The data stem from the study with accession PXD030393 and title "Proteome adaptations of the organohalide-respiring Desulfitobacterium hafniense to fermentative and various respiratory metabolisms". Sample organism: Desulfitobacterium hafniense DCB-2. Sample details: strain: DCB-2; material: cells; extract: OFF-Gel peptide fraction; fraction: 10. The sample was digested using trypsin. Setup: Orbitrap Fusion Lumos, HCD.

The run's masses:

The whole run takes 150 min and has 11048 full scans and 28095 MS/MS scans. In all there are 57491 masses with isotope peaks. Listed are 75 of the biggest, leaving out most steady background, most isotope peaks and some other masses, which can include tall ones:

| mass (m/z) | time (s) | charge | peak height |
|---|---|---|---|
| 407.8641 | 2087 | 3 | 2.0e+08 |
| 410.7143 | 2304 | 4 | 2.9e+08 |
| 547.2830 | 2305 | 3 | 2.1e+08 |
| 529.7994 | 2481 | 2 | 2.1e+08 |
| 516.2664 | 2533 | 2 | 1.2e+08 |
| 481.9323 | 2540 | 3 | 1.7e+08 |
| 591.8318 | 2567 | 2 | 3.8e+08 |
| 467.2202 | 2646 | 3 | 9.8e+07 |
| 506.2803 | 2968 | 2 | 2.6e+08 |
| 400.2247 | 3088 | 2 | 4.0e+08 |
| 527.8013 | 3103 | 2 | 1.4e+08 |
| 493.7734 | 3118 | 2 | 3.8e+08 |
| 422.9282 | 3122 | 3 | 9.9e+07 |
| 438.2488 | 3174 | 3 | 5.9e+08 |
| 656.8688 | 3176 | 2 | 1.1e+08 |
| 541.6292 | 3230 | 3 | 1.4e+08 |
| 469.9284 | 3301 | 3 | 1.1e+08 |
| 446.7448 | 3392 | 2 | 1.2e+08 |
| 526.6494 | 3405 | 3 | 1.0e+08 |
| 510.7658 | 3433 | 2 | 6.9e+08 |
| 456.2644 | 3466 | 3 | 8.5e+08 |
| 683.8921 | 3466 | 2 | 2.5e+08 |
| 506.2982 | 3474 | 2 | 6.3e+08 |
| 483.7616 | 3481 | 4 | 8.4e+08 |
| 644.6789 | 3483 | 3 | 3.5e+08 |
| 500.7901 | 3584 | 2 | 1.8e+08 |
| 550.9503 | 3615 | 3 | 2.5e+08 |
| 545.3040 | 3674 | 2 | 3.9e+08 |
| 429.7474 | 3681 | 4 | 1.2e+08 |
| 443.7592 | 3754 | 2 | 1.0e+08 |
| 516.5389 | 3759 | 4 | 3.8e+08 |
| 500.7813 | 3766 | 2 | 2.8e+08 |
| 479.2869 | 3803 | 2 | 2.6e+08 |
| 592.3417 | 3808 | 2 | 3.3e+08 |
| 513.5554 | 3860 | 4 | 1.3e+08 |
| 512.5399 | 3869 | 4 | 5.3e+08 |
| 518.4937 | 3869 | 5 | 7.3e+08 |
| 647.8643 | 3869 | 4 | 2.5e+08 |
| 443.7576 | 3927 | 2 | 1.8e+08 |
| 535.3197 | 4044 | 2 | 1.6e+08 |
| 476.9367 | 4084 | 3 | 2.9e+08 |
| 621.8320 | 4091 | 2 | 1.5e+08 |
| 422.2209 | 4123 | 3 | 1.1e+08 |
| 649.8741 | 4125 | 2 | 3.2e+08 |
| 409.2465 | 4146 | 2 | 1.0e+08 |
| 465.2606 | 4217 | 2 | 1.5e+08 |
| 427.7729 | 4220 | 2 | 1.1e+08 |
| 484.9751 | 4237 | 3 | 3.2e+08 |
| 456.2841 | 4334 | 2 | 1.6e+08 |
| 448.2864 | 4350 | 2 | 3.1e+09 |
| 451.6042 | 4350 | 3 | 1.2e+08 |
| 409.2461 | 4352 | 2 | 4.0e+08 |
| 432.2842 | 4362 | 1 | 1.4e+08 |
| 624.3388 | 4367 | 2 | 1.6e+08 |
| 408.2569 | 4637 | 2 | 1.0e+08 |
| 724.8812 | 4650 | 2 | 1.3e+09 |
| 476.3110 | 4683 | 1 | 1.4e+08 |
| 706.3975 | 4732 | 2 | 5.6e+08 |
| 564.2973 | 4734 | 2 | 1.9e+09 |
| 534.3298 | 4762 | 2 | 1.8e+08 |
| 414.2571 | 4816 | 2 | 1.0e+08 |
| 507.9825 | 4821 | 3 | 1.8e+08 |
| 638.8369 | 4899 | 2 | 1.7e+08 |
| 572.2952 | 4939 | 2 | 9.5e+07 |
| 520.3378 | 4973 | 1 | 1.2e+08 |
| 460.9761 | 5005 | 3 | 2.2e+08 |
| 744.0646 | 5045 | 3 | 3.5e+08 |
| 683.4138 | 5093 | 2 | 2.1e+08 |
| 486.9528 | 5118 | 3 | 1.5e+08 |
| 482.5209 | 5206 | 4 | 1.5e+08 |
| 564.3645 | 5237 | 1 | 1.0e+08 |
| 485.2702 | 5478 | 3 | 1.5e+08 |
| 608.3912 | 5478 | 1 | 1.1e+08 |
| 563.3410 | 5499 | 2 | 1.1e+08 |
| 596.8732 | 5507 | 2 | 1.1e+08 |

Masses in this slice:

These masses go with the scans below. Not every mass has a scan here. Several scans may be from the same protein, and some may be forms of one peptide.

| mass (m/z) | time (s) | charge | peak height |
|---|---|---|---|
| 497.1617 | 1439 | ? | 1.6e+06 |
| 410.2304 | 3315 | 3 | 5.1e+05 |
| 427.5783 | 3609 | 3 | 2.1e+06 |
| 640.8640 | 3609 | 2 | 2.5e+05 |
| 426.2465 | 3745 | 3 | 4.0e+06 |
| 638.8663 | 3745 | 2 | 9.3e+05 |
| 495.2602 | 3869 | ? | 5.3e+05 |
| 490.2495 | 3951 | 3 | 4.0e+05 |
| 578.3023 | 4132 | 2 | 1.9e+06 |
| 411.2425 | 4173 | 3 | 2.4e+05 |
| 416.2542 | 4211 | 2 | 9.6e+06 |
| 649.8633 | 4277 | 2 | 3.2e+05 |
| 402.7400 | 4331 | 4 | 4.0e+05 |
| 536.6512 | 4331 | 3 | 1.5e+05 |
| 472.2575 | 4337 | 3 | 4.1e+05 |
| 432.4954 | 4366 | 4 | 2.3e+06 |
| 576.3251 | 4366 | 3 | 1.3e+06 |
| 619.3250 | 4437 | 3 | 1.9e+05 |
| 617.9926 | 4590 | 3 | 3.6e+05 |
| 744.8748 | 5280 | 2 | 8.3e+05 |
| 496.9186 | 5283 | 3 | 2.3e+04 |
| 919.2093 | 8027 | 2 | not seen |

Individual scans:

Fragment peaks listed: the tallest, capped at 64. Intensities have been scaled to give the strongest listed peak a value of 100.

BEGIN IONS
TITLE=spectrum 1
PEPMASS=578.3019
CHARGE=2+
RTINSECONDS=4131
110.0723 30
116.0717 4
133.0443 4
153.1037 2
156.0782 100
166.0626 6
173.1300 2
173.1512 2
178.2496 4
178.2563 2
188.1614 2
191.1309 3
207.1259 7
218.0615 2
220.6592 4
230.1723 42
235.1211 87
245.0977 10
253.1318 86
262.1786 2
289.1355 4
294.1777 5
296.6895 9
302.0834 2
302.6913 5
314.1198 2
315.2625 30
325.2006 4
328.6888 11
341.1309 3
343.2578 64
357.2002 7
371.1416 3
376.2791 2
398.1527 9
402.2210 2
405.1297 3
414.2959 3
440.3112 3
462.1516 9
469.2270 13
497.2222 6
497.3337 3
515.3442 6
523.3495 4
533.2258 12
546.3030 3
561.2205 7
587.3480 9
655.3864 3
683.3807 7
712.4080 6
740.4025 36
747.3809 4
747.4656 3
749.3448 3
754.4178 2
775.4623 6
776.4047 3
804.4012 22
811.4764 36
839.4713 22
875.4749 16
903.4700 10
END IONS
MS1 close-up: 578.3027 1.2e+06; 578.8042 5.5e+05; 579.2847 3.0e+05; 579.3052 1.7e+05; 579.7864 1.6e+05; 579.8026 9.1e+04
Identified fragments: 110.0723 is imm. H, 133.0443 is imm. C(cam), 156.0782 is y1, 218.0615 is int C[Carbamidomethyl]G, 230.1723 is cleaved tag, 235.1211 is y2-H2O, 245.0977 is int PM[Oxidation], 253.1318 is y2, 315.2625 is a1, 343.2578 is b1, 405.1297 is int PM[Oxidation]C[Carbamidomethyl], 440.3112 is b2, 462.1516 is int PM[Oxidation]C[Carbamidomethyl]G, 523.3495 is b3-CH4SO, 546.3030 is prec-CH4SO²⁺, 561.2205 is int PM[Oxidation]C[Carbamidomethyl]GV, 587.3480 is b3, 683.3807 is b4-CH4SO, 740.4025 is b5-CH4SO, 747.3809 is b4, 749.3448 is y7-CH4SO, 776.4047 is a5, 804.4012 is b5, 839.4713 is b6-CH4SO, 875.4749 is a6, 903.4700 is b6
Proposed peptides: {"[TMT6plex]-IPM[Oxidation]C[Carbamidomethyl]GVPH": "confident, 99%"}
From: DNA mismatch repair protein MutS (mutS, B8FWE9)

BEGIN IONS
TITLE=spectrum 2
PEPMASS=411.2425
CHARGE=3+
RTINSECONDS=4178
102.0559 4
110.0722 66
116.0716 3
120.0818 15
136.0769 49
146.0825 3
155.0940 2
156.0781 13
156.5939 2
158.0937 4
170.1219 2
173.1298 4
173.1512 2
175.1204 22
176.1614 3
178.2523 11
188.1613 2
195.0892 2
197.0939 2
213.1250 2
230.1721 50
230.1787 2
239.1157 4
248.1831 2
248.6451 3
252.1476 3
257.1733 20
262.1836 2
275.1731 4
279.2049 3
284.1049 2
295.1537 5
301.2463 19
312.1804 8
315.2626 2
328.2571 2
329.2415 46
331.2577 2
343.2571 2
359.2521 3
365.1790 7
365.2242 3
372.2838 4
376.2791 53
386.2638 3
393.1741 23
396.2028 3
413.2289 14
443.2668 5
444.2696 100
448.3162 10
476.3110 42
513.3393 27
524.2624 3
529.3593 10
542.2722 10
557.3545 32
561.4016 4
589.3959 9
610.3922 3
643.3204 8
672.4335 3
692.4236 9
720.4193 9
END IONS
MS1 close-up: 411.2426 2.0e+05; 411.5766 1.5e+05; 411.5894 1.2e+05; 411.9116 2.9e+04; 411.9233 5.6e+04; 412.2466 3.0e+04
Identified fragments: 102.0559 is imm. E, 110.0722 is imm. H, 120.0818 is imm. F, 156.5939 is y2²⁺, 158.0937 is y1-NH3, 175.1204 is y1, 230.1721 is cleaved tag, 295.1537 is y2-NH3, 301.2463 is a1, 312.1804 is y2, 329.2415 is b1, 396.2028 is y3-NH3, 413.2289 is y3, 448.3162 is a2, 476.3110 is b2, 524.2624 is y4-H2O, 542.2722 is y4, 561.4016 is a3, 589.3959 is b3, 643.3204 is y5, 672.4335 is b4-H2O
Proposed peptides: {"[TMT6plex]-VFLTETHR": "confident, 99%"}
From: ATP-dependent helicase/deoxyribonuclease subunit B (addB, B8FXD8)

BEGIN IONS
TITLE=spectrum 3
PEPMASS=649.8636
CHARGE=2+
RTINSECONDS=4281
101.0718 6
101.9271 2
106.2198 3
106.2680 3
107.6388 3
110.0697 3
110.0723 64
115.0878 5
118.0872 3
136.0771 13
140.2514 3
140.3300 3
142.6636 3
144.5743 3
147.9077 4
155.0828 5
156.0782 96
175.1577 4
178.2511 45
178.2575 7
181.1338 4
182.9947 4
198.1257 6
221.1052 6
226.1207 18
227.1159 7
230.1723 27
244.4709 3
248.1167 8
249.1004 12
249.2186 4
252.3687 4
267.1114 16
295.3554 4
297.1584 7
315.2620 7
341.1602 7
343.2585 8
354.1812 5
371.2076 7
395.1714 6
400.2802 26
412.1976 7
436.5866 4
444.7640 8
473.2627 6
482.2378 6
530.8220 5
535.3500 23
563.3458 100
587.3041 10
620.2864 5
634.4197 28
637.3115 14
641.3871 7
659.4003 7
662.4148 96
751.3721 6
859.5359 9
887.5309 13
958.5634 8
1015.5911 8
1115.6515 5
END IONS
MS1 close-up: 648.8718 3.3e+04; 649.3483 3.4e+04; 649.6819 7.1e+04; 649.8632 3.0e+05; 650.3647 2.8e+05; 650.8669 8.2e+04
Identified fragments: 101.0718 is imm. Q, 110.0723 is imm. H, 136.0771 is imm. Y, 156.0782 is y1, 198.1257 is int PQ-CO, 226.1207 is int PQ, 230.1723 is cleaved tag, 267.1114 is y2-NH3, 297.1584 is int PQA, 315.2620 is a1, 341.1602 is y3, 343.2585 is b1, 354.1812 is int PQAG, 395.1714 is y4-NH3, 400.2802 is b2, 412.1976 is y4, 482.2378 is int PQAGQ, 535.3500 is a3, 563.3458 is b3, 620.2864 is y6-NH3, 634.4197 is a4, 637.3115 is y6, 662.4148 is b4, 859.5359 is a6, 887.5309 is b6, 958.5634 is b7, 1015.5911 is b8
Proposed peptides: {"[TMT6plex]-IGYVPQAGQH": "confident, 99%"}
From: ABC transporter related (Dhaf_0043, B8FY07)

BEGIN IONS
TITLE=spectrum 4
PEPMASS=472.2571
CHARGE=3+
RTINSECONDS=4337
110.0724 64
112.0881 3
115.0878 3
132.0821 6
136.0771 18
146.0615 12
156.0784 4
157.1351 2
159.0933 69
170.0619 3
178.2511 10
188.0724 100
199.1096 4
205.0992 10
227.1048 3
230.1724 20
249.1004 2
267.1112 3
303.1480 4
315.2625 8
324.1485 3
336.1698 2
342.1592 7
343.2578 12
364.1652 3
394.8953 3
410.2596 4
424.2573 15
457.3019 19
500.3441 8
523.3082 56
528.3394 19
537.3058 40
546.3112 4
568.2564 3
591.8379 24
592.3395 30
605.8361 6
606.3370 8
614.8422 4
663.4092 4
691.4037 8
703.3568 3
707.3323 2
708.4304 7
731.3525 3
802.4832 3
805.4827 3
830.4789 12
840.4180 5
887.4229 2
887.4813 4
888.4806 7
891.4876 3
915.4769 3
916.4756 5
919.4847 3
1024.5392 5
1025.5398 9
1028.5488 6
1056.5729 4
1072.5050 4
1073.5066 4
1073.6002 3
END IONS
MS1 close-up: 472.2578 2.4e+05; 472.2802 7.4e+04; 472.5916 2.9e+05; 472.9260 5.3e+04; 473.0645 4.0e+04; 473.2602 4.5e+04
Identified fragments: 110.0724 is imm. H, 112.0881 is imm. R-NH3, 136.0771 is imm. Y, 159.0933 is imm. W, 199.1096 is int PE-CO, 205.0992 is y1, 227.1048 is int PE, 230.1724 is cleaved tag, 249.1004 is int EH-H2O, 267.1112 is int EH, 315.2625 is a1, 324.1485 is y2-H2O, 342.1592 is y2, 343.2578 is b1, 364.1652 is int PEH, 424.2573 is b5²⁺, 457.3019 is b2, 500.3441 is a3, 528.3394 is b3, 537.3058 is b7²⁺, 568.2564 is y4, 605.8361 is b8²⁺, 606.3370 is b8²⁺ 13C, 663.4092 is a4, 691.4037 is b4, 707.3323 is y5-NH3, 830.4789 is b5-NH3, 887.4229 is y6, 1056.5729 is b7-NH3, 1072.5050 is y8, 1073.5066 is y8 13C, 1073.6002 is b7
Proposed peptides: {"[TMT6plex]-INAYRPEHW": "confident, 99%"}
From: DNA mismatch repair protein MutS (mutS, B8FWE9)

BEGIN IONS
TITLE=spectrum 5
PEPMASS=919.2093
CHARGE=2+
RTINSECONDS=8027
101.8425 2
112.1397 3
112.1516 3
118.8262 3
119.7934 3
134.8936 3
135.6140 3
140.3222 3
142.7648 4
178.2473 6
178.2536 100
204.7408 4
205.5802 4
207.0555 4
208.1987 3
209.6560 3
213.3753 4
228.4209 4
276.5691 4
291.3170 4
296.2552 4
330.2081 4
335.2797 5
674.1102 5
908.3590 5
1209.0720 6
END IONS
Identified fragments: no ion series assigned
Proposed peptides: unidentified

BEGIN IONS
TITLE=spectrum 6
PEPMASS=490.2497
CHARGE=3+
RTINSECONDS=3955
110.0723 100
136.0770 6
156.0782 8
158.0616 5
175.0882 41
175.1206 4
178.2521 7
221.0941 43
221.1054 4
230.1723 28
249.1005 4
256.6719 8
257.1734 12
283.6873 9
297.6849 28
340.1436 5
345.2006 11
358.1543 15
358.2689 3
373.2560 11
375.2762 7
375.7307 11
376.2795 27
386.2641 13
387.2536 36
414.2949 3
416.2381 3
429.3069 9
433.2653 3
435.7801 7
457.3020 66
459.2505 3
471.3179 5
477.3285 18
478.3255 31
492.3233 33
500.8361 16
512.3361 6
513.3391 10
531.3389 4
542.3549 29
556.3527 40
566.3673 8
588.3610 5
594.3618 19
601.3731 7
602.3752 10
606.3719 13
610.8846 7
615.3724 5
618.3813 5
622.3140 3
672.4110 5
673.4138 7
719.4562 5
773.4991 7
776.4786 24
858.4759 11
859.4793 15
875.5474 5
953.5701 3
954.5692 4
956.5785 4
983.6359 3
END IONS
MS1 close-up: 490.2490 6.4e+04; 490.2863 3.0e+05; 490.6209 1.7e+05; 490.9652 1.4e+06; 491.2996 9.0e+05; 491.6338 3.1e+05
Identified fragments: 110.0723 is imm. H, 136.0770 is imm. Y, 175.1206 is y1, 230.1723 is cleaved tag, 414.2949 is b2, 459.2505 is y3, 471.3179 is b3, 622.3140 is y4
Proposed peptides: {"[TMT6plex]-IAGC[Carbamidomethyl]SEYHFR": "probable, 90%"}
From: Transcriptional regulator, AraC family (Dhaf_2210, B8FSN2)

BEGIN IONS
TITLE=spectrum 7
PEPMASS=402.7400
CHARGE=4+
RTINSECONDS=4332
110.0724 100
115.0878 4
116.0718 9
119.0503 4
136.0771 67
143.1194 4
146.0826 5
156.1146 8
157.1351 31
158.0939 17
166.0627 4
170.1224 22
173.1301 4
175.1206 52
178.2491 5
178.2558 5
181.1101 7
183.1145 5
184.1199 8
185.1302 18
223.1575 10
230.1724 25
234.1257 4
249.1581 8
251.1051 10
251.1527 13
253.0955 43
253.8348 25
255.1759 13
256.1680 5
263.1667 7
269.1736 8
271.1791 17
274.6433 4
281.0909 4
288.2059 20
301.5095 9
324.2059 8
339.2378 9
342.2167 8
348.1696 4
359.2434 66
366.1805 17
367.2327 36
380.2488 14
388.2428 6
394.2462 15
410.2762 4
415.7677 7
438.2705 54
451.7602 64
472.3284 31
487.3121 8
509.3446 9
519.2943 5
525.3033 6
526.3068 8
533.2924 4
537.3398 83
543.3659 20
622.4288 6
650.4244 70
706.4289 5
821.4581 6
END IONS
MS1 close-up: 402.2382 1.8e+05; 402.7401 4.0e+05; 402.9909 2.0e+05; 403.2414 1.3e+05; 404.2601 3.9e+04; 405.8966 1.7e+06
Identified fragments: 110.0724 is imm. H, 136.0771 is imm. Y, 157.1351 is int AI-CO, 158.0939 is y1-NH3, 175.1206 is y1, 184.1199 is b1²⁺, 185.1302 is int AI, 223.1575 is int LH-CO, 230.1724 is cleaved tag, 251.1527 is int LH, 253.0955 is int HD, 256.1680 is int AIA, 263.1667 is b5³⁺, 269.1736 is b3²⁺, 271.1791 is y2-NH3, 288.2059 is y2, 301.5095 is b6³⁺, 339.2378 is a1, 342.2167 is y3-NH3, 359.2434 is y3, 366.1805 is int LHD, 367.2327 is b1, 394.2462 is b5²⁺, 410.2762 is a2, 438.2705 is b2, 451.7602 is b6²⁺, 472.3284 is y4, 509.3446 is a3, 533.2924 is b7²⁺, 537.3398 is b3, 543.3659 is y5, 622.4288 is a4, 650.4244 is b4, 706.4289 is y6, 821.4581 is y7
Proposed peptides: {"[TMT6plex]-HAVLHDYAIALR": "confident, 99%"}
From: ATP-dependent helicase/deoxyribonuclease subunit B (addB, B8FXD8)

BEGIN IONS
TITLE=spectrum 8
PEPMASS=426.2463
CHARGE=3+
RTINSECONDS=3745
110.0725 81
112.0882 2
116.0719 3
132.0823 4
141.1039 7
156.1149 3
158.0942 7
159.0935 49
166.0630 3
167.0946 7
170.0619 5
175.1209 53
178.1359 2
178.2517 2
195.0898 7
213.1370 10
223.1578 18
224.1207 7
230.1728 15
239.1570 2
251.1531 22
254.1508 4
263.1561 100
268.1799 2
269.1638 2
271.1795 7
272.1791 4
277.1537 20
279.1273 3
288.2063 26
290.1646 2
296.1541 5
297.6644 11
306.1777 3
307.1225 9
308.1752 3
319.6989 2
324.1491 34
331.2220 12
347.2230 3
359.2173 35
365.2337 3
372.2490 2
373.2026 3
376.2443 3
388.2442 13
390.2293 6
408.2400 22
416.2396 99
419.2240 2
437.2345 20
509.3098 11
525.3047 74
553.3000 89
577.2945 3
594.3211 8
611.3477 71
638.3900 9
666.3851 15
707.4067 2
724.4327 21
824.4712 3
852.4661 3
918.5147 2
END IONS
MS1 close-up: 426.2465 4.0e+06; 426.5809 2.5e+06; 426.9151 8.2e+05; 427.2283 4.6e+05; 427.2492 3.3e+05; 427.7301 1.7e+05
Identified fragments: 110.0725 is imm. H, 112.0882 is imm. R-NH3, 158.0942 is y1-NH3, 159.0935 is imm. W, 167.0946 is int GH-CO, 175.1209 is y1, 195.0898 is int GH, 213.1370 is y3²⁺, 223.1578 is int HL-CO, 230.1728 is cleaved tag, 251.1531 is int HL, 271.1795 is y2-NH3, 277.1537 is b3²⁺, 288.2063 is y2, 296.1541 is int WH-CO, 297.6644 is y4-NH3²⁺, 306.1777 is y4²⁺, 308.1752 is int GHL, 324.1491 is int WH, 331.2220 is a1, 359.2173 is b1, 388.2442 is a2, 408.2400 is y3-NH3, 416.2396 is b2, 437.2345 is int HLW, 525.3047 is a3, 553.3000 is b3, 594.3211 is y4-NH3, 611.3477 is y4, 638.3900 is a4, 666.3851 is b4, 707.4067 is y5-NH3, 724.4327 is y5, 824.4712 is a5, 852.4661 is b5, 918.5147 is y7
Proposed peptides: {"[TMT6plex]-EGHLWHLR": "confident, 99%"}
From: Valine--tRNA ligase (valS, B8FVG4)

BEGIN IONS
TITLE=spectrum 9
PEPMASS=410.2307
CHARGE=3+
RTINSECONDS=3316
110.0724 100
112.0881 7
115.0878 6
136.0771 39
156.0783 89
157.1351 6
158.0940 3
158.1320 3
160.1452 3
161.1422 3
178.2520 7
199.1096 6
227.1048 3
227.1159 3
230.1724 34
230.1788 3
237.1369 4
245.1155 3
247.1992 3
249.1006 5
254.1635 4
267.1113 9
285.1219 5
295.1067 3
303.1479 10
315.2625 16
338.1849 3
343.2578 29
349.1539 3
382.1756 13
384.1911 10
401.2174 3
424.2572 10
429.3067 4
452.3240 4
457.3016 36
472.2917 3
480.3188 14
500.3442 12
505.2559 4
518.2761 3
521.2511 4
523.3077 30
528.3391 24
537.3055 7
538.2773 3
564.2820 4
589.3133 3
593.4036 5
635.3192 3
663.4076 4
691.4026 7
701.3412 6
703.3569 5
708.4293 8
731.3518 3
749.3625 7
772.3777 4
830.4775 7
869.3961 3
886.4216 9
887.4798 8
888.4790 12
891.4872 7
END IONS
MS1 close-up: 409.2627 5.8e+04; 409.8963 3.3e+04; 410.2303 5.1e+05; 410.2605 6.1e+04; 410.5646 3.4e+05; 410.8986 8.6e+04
Relative to scan 4, the neutral mass is about 186.08 Da lighter. Shared peaks include that scan's b1, b2, b3, b4, b5²⁺ and b7²⁺. Moved by the same mass: scan 4's y2 to 156.0783 (y1 here), y4 to 382.1756 (y3 here), y6 to 701.3412 (y5 here), y8 to 886.4216 (y7 here).
Identified fragments: 110.0724 is imm. H, 112.0881 is imm. R-NH3, 136.0771 is imm. Y, 156.0783 is y1, 199.1096 is int PE-CO, 227.1048 is int PE, 230.1724 is cleaved tag, 254.1635 is int RP, 267.1113 is y2-H2O, 285.1219 is y2, 315.2625 is a1, 343.2578 is b1, 349.1539 is int NAY, 382.1756 is y3, 424.2572 is b5²⁺, 429.3067 is a2, 457.3016 is b2, 500.3442 is a3, 505.2559 is int NAYR, 521.2511 is y4-NH3, 528.3391 is b3, 537.3055 is b7²⁺, 538.2773 is y4, 663.4076 is a4, 691.4026 is b4, 701.3412 is y5, 772.3777 is y6, 830.4775 is b5-NH3, 869.3961 is y7-NH3, 886.4216 is y7
Proposed peptides: {"[TMT6plex]-INAYRPEH": "confident, 99%"}
From: DNA mismatch repair protein MutS (mutS, B8FWE9)

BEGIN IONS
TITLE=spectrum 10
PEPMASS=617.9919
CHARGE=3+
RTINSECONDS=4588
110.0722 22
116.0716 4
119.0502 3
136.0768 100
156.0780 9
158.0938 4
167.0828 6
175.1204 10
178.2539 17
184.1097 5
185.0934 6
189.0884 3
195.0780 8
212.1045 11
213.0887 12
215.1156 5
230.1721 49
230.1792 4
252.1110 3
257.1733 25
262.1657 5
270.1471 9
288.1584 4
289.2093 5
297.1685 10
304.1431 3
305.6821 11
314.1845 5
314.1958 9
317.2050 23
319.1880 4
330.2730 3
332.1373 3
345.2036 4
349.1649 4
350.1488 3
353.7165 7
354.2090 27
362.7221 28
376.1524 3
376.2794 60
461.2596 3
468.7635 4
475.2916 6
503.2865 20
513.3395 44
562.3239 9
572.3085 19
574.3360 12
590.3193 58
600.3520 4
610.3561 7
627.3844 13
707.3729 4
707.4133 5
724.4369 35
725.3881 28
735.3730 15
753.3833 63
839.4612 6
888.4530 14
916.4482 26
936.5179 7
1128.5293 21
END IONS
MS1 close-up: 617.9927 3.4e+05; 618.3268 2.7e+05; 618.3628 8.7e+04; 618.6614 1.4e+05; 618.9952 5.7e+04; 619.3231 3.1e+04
Identified fragments: 110.0722 is imm. H, 136.0768 is imm. Y, 184.1097 is int PN-CO, 185.0934 is int PD-CO, 212.1045 is int PN, 213.0887 is int PD, 230.1721 is cleaved tag, 252.1110 is int NH, 257.1733 is y2²⁺, 289.2093 is a1, 305.6821 is y3-NH3²⁺, 314.1958 is y3²⁺, 317.2050 is b1, 349.1649 is int PNH, 354.2090 is y4-NH3²⁺, 362.7221 is y4²⁺, 376.1524 is int YPD, 376.2794 is y1, 468.7635 is y6²⁺, 475.2916 is a2, 503.2865 is b2, 513.3395 is y2, 562.3239 is a3, 572.3085 is b3-H2O, 590.3193 is b3, 610.3561 is y3-NH3, 627.3844 is y3, 707.4133 is y4-NH3, 724.4369 is y4, 725.3881 is a4, 735.3730 is b4-H2O, 753.3833 is b4, 839.4612 is y5, 888.4530 is a5, 916.4482 is b5, 936.5179 is y6, 1128.5293 is b7
Proposed peptides: {"[TMT6plex]-SWSYYPDPNHK[TMT6plex]": "confident, 99%"}
From: ATP-dependent helicase/deoxyribonuclease subunit B (addB, B8FXD8)

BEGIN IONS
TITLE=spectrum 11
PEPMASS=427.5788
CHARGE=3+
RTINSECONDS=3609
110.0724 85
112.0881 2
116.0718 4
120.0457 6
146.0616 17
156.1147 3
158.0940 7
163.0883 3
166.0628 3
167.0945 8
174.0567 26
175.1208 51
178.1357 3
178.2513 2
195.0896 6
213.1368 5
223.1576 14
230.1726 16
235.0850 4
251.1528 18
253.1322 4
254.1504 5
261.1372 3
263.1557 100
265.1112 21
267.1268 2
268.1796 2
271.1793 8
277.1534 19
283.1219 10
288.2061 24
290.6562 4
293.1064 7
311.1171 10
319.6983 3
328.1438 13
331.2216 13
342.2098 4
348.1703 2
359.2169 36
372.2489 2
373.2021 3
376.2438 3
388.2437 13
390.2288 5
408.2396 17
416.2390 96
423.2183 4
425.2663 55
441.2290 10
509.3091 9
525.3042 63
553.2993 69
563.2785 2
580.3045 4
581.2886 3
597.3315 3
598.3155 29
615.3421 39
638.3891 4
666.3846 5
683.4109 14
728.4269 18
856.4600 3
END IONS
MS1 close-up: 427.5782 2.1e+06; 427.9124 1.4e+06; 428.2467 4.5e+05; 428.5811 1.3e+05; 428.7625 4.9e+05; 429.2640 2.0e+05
Relative to scan 8, this peptide measures about 4.00 Da heavier. The peaks in common include scan 8's b1, b2, b3, b3²⁺, b4, y1, y2 and y3²⁺. Moved by the same mass: that scan's b5 to 856.4600, y4 to 615.3421, y5 to 728.4269.
Identified fragments: 110.0724 is imm. H, 112.0881 is imm. R-NH3, 158.0940 is y1-NH3, 167.0945 is int GH-CO, 175.1208 is y1, 195.0896 is int GH, 213.1368 is y3²⁺, 223.1576 is int HL-CO, 230.1726 is cleaved tag, 251.1528 is int HL, 271.1793 is y2-NH3, 277.1534 is b3²⁺, 288.2061 is y2, 328.1438 is int W[Trp->Kynurenin]H, 331.2216 is a1, 359.2169 is b1, 388.2437 is a2, 408.2396 is y3-NH3, 416.2390 is b2, 425.2663 is y3, 441.2290 is int HLW[Trp->Kynurenin], 525.3042 is a3, 553.2993 is b3, 597.3315 is y4-H2O, 598.3155 is y4-NH3, 615.3421 is y4, 638.3891 is a4, 666.3846 is b4, 728.4269 is y5, 856.4600 is b5
Proposed peptides: {"[TMT6plex]-EGHLW[Trp->Kynurenin]HLR": "probable, 90%"}
From: Valine--tRNA ligase (valS, B8FVG4)

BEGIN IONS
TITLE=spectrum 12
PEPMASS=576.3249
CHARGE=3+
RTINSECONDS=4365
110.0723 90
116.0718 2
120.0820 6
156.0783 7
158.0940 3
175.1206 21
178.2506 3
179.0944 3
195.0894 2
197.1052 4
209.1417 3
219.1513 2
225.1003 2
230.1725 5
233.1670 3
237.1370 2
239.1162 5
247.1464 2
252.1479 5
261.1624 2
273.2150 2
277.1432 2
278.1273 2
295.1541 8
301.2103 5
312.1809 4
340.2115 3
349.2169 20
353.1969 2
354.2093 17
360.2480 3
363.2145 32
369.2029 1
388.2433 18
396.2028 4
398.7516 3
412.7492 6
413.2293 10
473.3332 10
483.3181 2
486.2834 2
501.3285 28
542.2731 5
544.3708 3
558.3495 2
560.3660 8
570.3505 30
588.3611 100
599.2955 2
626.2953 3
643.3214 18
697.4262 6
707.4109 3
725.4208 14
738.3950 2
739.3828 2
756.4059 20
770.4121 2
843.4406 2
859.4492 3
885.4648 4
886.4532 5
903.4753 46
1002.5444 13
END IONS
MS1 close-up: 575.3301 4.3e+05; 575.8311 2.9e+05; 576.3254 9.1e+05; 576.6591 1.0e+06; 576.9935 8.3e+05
Against scan 2, this peptide measures about 495.25 Da heavier. Shared peaks include that scan's y1, y2, y3, y4 and y5.
Identified fragments: 110.0723 is imm. H, 120.0820 is imm. F, 158.0940 is y1-NH3, 175.1206 is y1, 197.1052 is int SH-CO, 209.1417 is int HV-CO, 219.1513 is int VF-CO, 225.1003 is int SH, 230.1725 is cleaved tag, 233.1670 is int FL-CO, 237.1370 is int HV, 239.1162 is int TH, 247.1464 is int VF, 261.1624 is int FL, 273.2150 is a1, 295.1541 is y2-NH3, 301.2103 is b1, 312.1809 is y2, 354.2093 is b5-H2O²⁺, 360.2480 is a2, 363.2145 is b5²⁺, 388.2433 is b2, 396.2028 is y3-NH3, 412.7492 is b6²⁺, 413.2293 is y3, 473.3332 is a3, 483.3181 is b3-H2O, 486.2834 is b7²⁺, 501.3285 is b3, 542.2731 is y4, 560.3660 is a4, 570.3505 is b4-H2O, 588.3611 is b4, 626.2953 is y5-NH3, 643.3214 is y5, 697.4262 is a5, 707.4109 is b5-H2O, 725.4208 is b5, 738.3950 is y6-H2O, 739.3828 is y6-NH3, 756.4059 is y6, 885.4648 is y7-H2O, 886.4532 is y7-NH3, 903.4753 is y7, 1002.5444 is y8
Proposed peptides: {"[TMT6plex]-ASISHVFLTETHR": "confident, 99%"}
From: ATP-dependent helicase/deoxyribonuclease subunit B (addB, B8FXD8)

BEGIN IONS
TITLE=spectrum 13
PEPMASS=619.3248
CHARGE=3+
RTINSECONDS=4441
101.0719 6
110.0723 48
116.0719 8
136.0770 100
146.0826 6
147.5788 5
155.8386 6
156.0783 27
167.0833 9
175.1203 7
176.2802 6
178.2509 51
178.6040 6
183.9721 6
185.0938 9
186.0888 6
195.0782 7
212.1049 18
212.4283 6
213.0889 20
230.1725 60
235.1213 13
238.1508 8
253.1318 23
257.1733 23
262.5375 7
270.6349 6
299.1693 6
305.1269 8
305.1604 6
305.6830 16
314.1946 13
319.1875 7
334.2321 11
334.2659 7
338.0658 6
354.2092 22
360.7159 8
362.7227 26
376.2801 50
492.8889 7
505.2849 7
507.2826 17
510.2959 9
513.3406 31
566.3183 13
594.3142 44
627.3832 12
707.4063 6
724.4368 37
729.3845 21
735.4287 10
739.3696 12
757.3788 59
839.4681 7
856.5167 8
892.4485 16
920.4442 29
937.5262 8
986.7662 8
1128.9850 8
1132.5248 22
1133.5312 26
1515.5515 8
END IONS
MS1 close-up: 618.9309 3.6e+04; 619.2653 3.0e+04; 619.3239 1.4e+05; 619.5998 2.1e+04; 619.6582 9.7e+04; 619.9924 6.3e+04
Relative to scan 10, this peptide measures about 4.00 Da heavier. Shared peaks include scan 10's y1, y2, y2²⁺, y3, y3²⁺, y4, y4²⁺ and y5. Moved by the same mass: scan 10's b2 to 507.2826, b3 to 594.3142, b4 to 757.3788, b5 to 920.4442, b7 to 1132.5248.
Identified fragments: 110.0723 is imm. H, 136.0770 is imm. Y, 185.0938 is int PD-CO, 212.1049 is int PN, 213.0889 is int PD, 230.1725 is cleaved tag, 257.1733 is y2²⁺, 305.6830 is y3-NH3²⁺, 314.1946 is y3²⁺, 354.2092 is y4-NH3²⁺, 362.7227 is y4²⁺, 376.2801 is y1, 507.2826 is b2, 513.3406 is y2, 566.3183 is a3, 594.3142 is b3, 627.3832 is y3, 707.4063 is y4-NH3, 724.4368 is y4, 729.3845 is a4, 739.3696 is b4-H2O, 757.3788 is b4, 839.4681 is y5, 892.4485 is a5, 920.4442 is b5, 1132.5248 is b7, 1133.5312 is b7 13C
Proposed peptides: {"[TMT6plex]-SW[Trp->Kynurenin]SYYPDPNHK[TMT6plex]": "probable, 90%"}
From: ATP-dependent helicase/deoxyribonuclease subunit B (addB, B8FXD8)

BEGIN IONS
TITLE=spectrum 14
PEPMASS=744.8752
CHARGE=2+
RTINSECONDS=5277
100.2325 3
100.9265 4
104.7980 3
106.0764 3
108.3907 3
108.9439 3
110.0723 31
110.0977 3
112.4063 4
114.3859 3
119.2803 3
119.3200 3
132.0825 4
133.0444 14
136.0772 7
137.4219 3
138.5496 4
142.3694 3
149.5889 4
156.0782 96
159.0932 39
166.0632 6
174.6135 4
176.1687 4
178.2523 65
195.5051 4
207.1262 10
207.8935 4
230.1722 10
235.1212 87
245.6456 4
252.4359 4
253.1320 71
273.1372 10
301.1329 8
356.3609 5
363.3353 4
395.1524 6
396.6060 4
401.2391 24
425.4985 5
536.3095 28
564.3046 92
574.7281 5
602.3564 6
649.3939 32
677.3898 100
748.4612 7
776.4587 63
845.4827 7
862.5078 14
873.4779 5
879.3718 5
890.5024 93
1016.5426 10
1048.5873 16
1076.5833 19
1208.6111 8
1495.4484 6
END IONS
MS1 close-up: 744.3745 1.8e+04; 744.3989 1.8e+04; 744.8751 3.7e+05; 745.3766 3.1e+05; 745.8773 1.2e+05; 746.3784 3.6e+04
Identified fragments: 110.0723 is imm. H, 133.0444 is imm. C(cam), 136.0772 is imm. Y, 156.0782 is y1, 159.0932 is imm. W, 230.1722 is cleaved tag, 235.1212 is y2-H2O, 253.1320 is y2, 273.1372 is int NW-CO, 301.1329 is int NW, 395.1524 is y3-H2O, 401.2391 is b2, 536.3095 is a3, 564.3046 is b3, 649.3939 is a4, 677.3898 is b4, 748.4612 is a5, 776.4587 is b5, 862.5078 is a6, 873.4779 is b6-NH3, 890.5024 is b6, 1048.5873 is a7, 1076.5833 is b7
Proposed peptides: {"[TMT6plex]-GNYIVNWC[Carbamidomethyl]PH": "confident, 99%"}
From: Valine--tRNA ligase (valS, B8FVG4)

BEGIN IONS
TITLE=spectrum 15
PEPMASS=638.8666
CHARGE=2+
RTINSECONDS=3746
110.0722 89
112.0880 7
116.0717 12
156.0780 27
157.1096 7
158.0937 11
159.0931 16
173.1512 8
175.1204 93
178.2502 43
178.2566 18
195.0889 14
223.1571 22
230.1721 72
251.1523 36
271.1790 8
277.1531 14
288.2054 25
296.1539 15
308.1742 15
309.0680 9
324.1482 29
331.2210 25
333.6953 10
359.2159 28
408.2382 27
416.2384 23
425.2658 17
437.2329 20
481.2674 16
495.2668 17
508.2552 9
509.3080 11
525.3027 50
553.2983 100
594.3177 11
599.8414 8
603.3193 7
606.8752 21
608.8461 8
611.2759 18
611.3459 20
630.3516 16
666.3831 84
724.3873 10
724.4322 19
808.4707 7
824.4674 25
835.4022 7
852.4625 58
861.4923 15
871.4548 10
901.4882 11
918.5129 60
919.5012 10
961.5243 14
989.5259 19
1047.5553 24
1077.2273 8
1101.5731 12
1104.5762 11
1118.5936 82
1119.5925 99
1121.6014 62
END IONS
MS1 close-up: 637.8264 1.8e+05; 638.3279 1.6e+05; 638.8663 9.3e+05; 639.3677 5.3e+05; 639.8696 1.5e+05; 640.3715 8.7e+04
Same neutral mass as scan 8, in a different charge state and at about the same time. The peaks in common include that scan's b3, b4, b5, y1, y2, y4, y5 and y7.
Identified fragments: 110.0722 is imm. H, 112.0880 is imm. R-NH3, 157.1096 is y1-H2O, 158.0937 is y1-NH3, 159.0931 is imm. W, 175.1204 is y1, 195.0889 is int GH, 223.1571 is int HL-CO, 230.1721 is cleaved tag, 251.1523 is int HL, 271.1790 is y2-NH3, 288.2054 is y2, 296.1539 is int WH-CO, 308.1742 is int GHL, 324.1482 is int WH, 331.2210 is a1, 333.6953 is b4²⁺, 359.2159 is b1, 408.2382 is y3-NH3, 416.2384 is b2, 425.2658 is y3, 437.2329 is int HLW, 495.2668 is b6²⁺, 525.3027 is a3, 553.2983 is b3, 594.3177 is y4-NH3, 611.3459 is y4, 630.3516 is prec-NH3²⁺, 666.3831 is b4, 724.4322 is y5, 824.4674 is a5, 852.4625 is b5, 861.4923 is y6, 901.4882 is y7-NH3, 918.5129 is y7, 961.5243 is a6, 989.5259 is b6
Proposed peptides: {"[TMT6plex]-EGHLWHLR": "confident, 99%"}
From: Valine--tRNA ligase (valS, B8FVG4)

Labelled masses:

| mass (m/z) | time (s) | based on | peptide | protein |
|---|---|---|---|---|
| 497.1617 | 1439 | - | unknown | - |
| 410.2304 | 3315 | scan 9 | [TMT6plex]-INAYRPEH | mutS |
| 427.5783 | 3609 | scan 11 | [TMT6plex]-EGHLW[Trp->Kynurenin]HLR | valS |
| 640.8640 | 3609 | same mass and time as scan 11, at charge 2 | [TMT6plex]-EGHLW[Trp->Kynurenin]HLR | valS |
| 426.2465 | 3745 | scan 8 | [TMT6plex]-EGHLWHLR | valS |
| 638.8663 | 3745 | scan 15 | [TMT6plex]-EGHLWHLR | valS |
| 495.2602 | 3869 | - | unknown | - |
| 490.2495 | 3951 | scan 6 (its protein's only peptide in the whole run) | [TMT6plex]-IAGC[Carbamidomethyl]SEYHFR | Transcriptional regulator, AraC family (B8FSN2) (rests on one peptide) |
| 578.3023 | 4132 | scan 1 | [TMT6plex]-IPM[Oxidation]C[Carbamidomethyl]GVPH | mutS |
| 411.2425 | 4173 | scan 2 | [TMT6plex]-VFLTETHR | addB |
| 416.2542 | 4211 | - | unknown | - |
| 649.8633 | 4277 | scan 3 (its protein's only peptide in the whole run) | [TMT6plex]-IGYVPQAGQH | ABC transporter related (B8FY07) (rests on one peptide) |
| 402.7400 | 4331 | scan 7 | [TMT6plex]-HAVLHDYAIALR | addB |
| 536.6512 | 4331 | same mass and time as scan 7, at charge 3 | [TMT6plex]-HAVLHDYAIALR | addB |
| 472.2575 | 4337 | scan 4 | [TMT6plex]-INAYRPEHW | mutS |
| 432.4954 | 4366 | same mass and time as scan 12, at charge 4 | [TMT6plex]-ASISHVFLTETHR | addB |
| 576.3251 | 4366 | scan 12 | [TMT6plex]-ASISHVFLTETHR | addB |
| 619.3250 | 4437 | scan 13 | [TMT6plex]-SW[Trp->Kynurenin]SYYPDPNHK[TMT6plex] | addB |
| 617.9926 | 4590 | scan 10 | [TMT6plex]-SWSYYPDPNHK[TMT6plex] | addB |
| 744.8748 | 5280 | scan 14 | [TMT6plex]-GNYIVNWC[Carbamidomethyl]PH | valS |
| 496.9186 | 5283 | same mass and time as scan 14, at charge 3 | [TMT6plex]-GNYIVNWC[Carbamidomethyl]PH | valS |
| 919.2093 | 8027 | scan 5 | unknown | - |

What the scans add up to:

- Scans 1, 4 and 9: 3 peptides of DNA mismatch repair protein MutS (mutS, B8FWE9). These scans cover residues 58-65 and 240-248 of its 850 residues.
- Scans 2, 7, 10, 12 and 13: 4 peptides of ATP-dependent helicase/deoxyribonuclease subunit B (addB, B8FXD8). These scans cover residues 265-277, 441-451 and 816-827 of its 1218 residues.
- Scans 8, 11, 14 and 15: 2 peptides of Valine--tRNA ligase (valS, B8FVG4). These scans cover residues 174-183 and 199-206 of its 881 residues.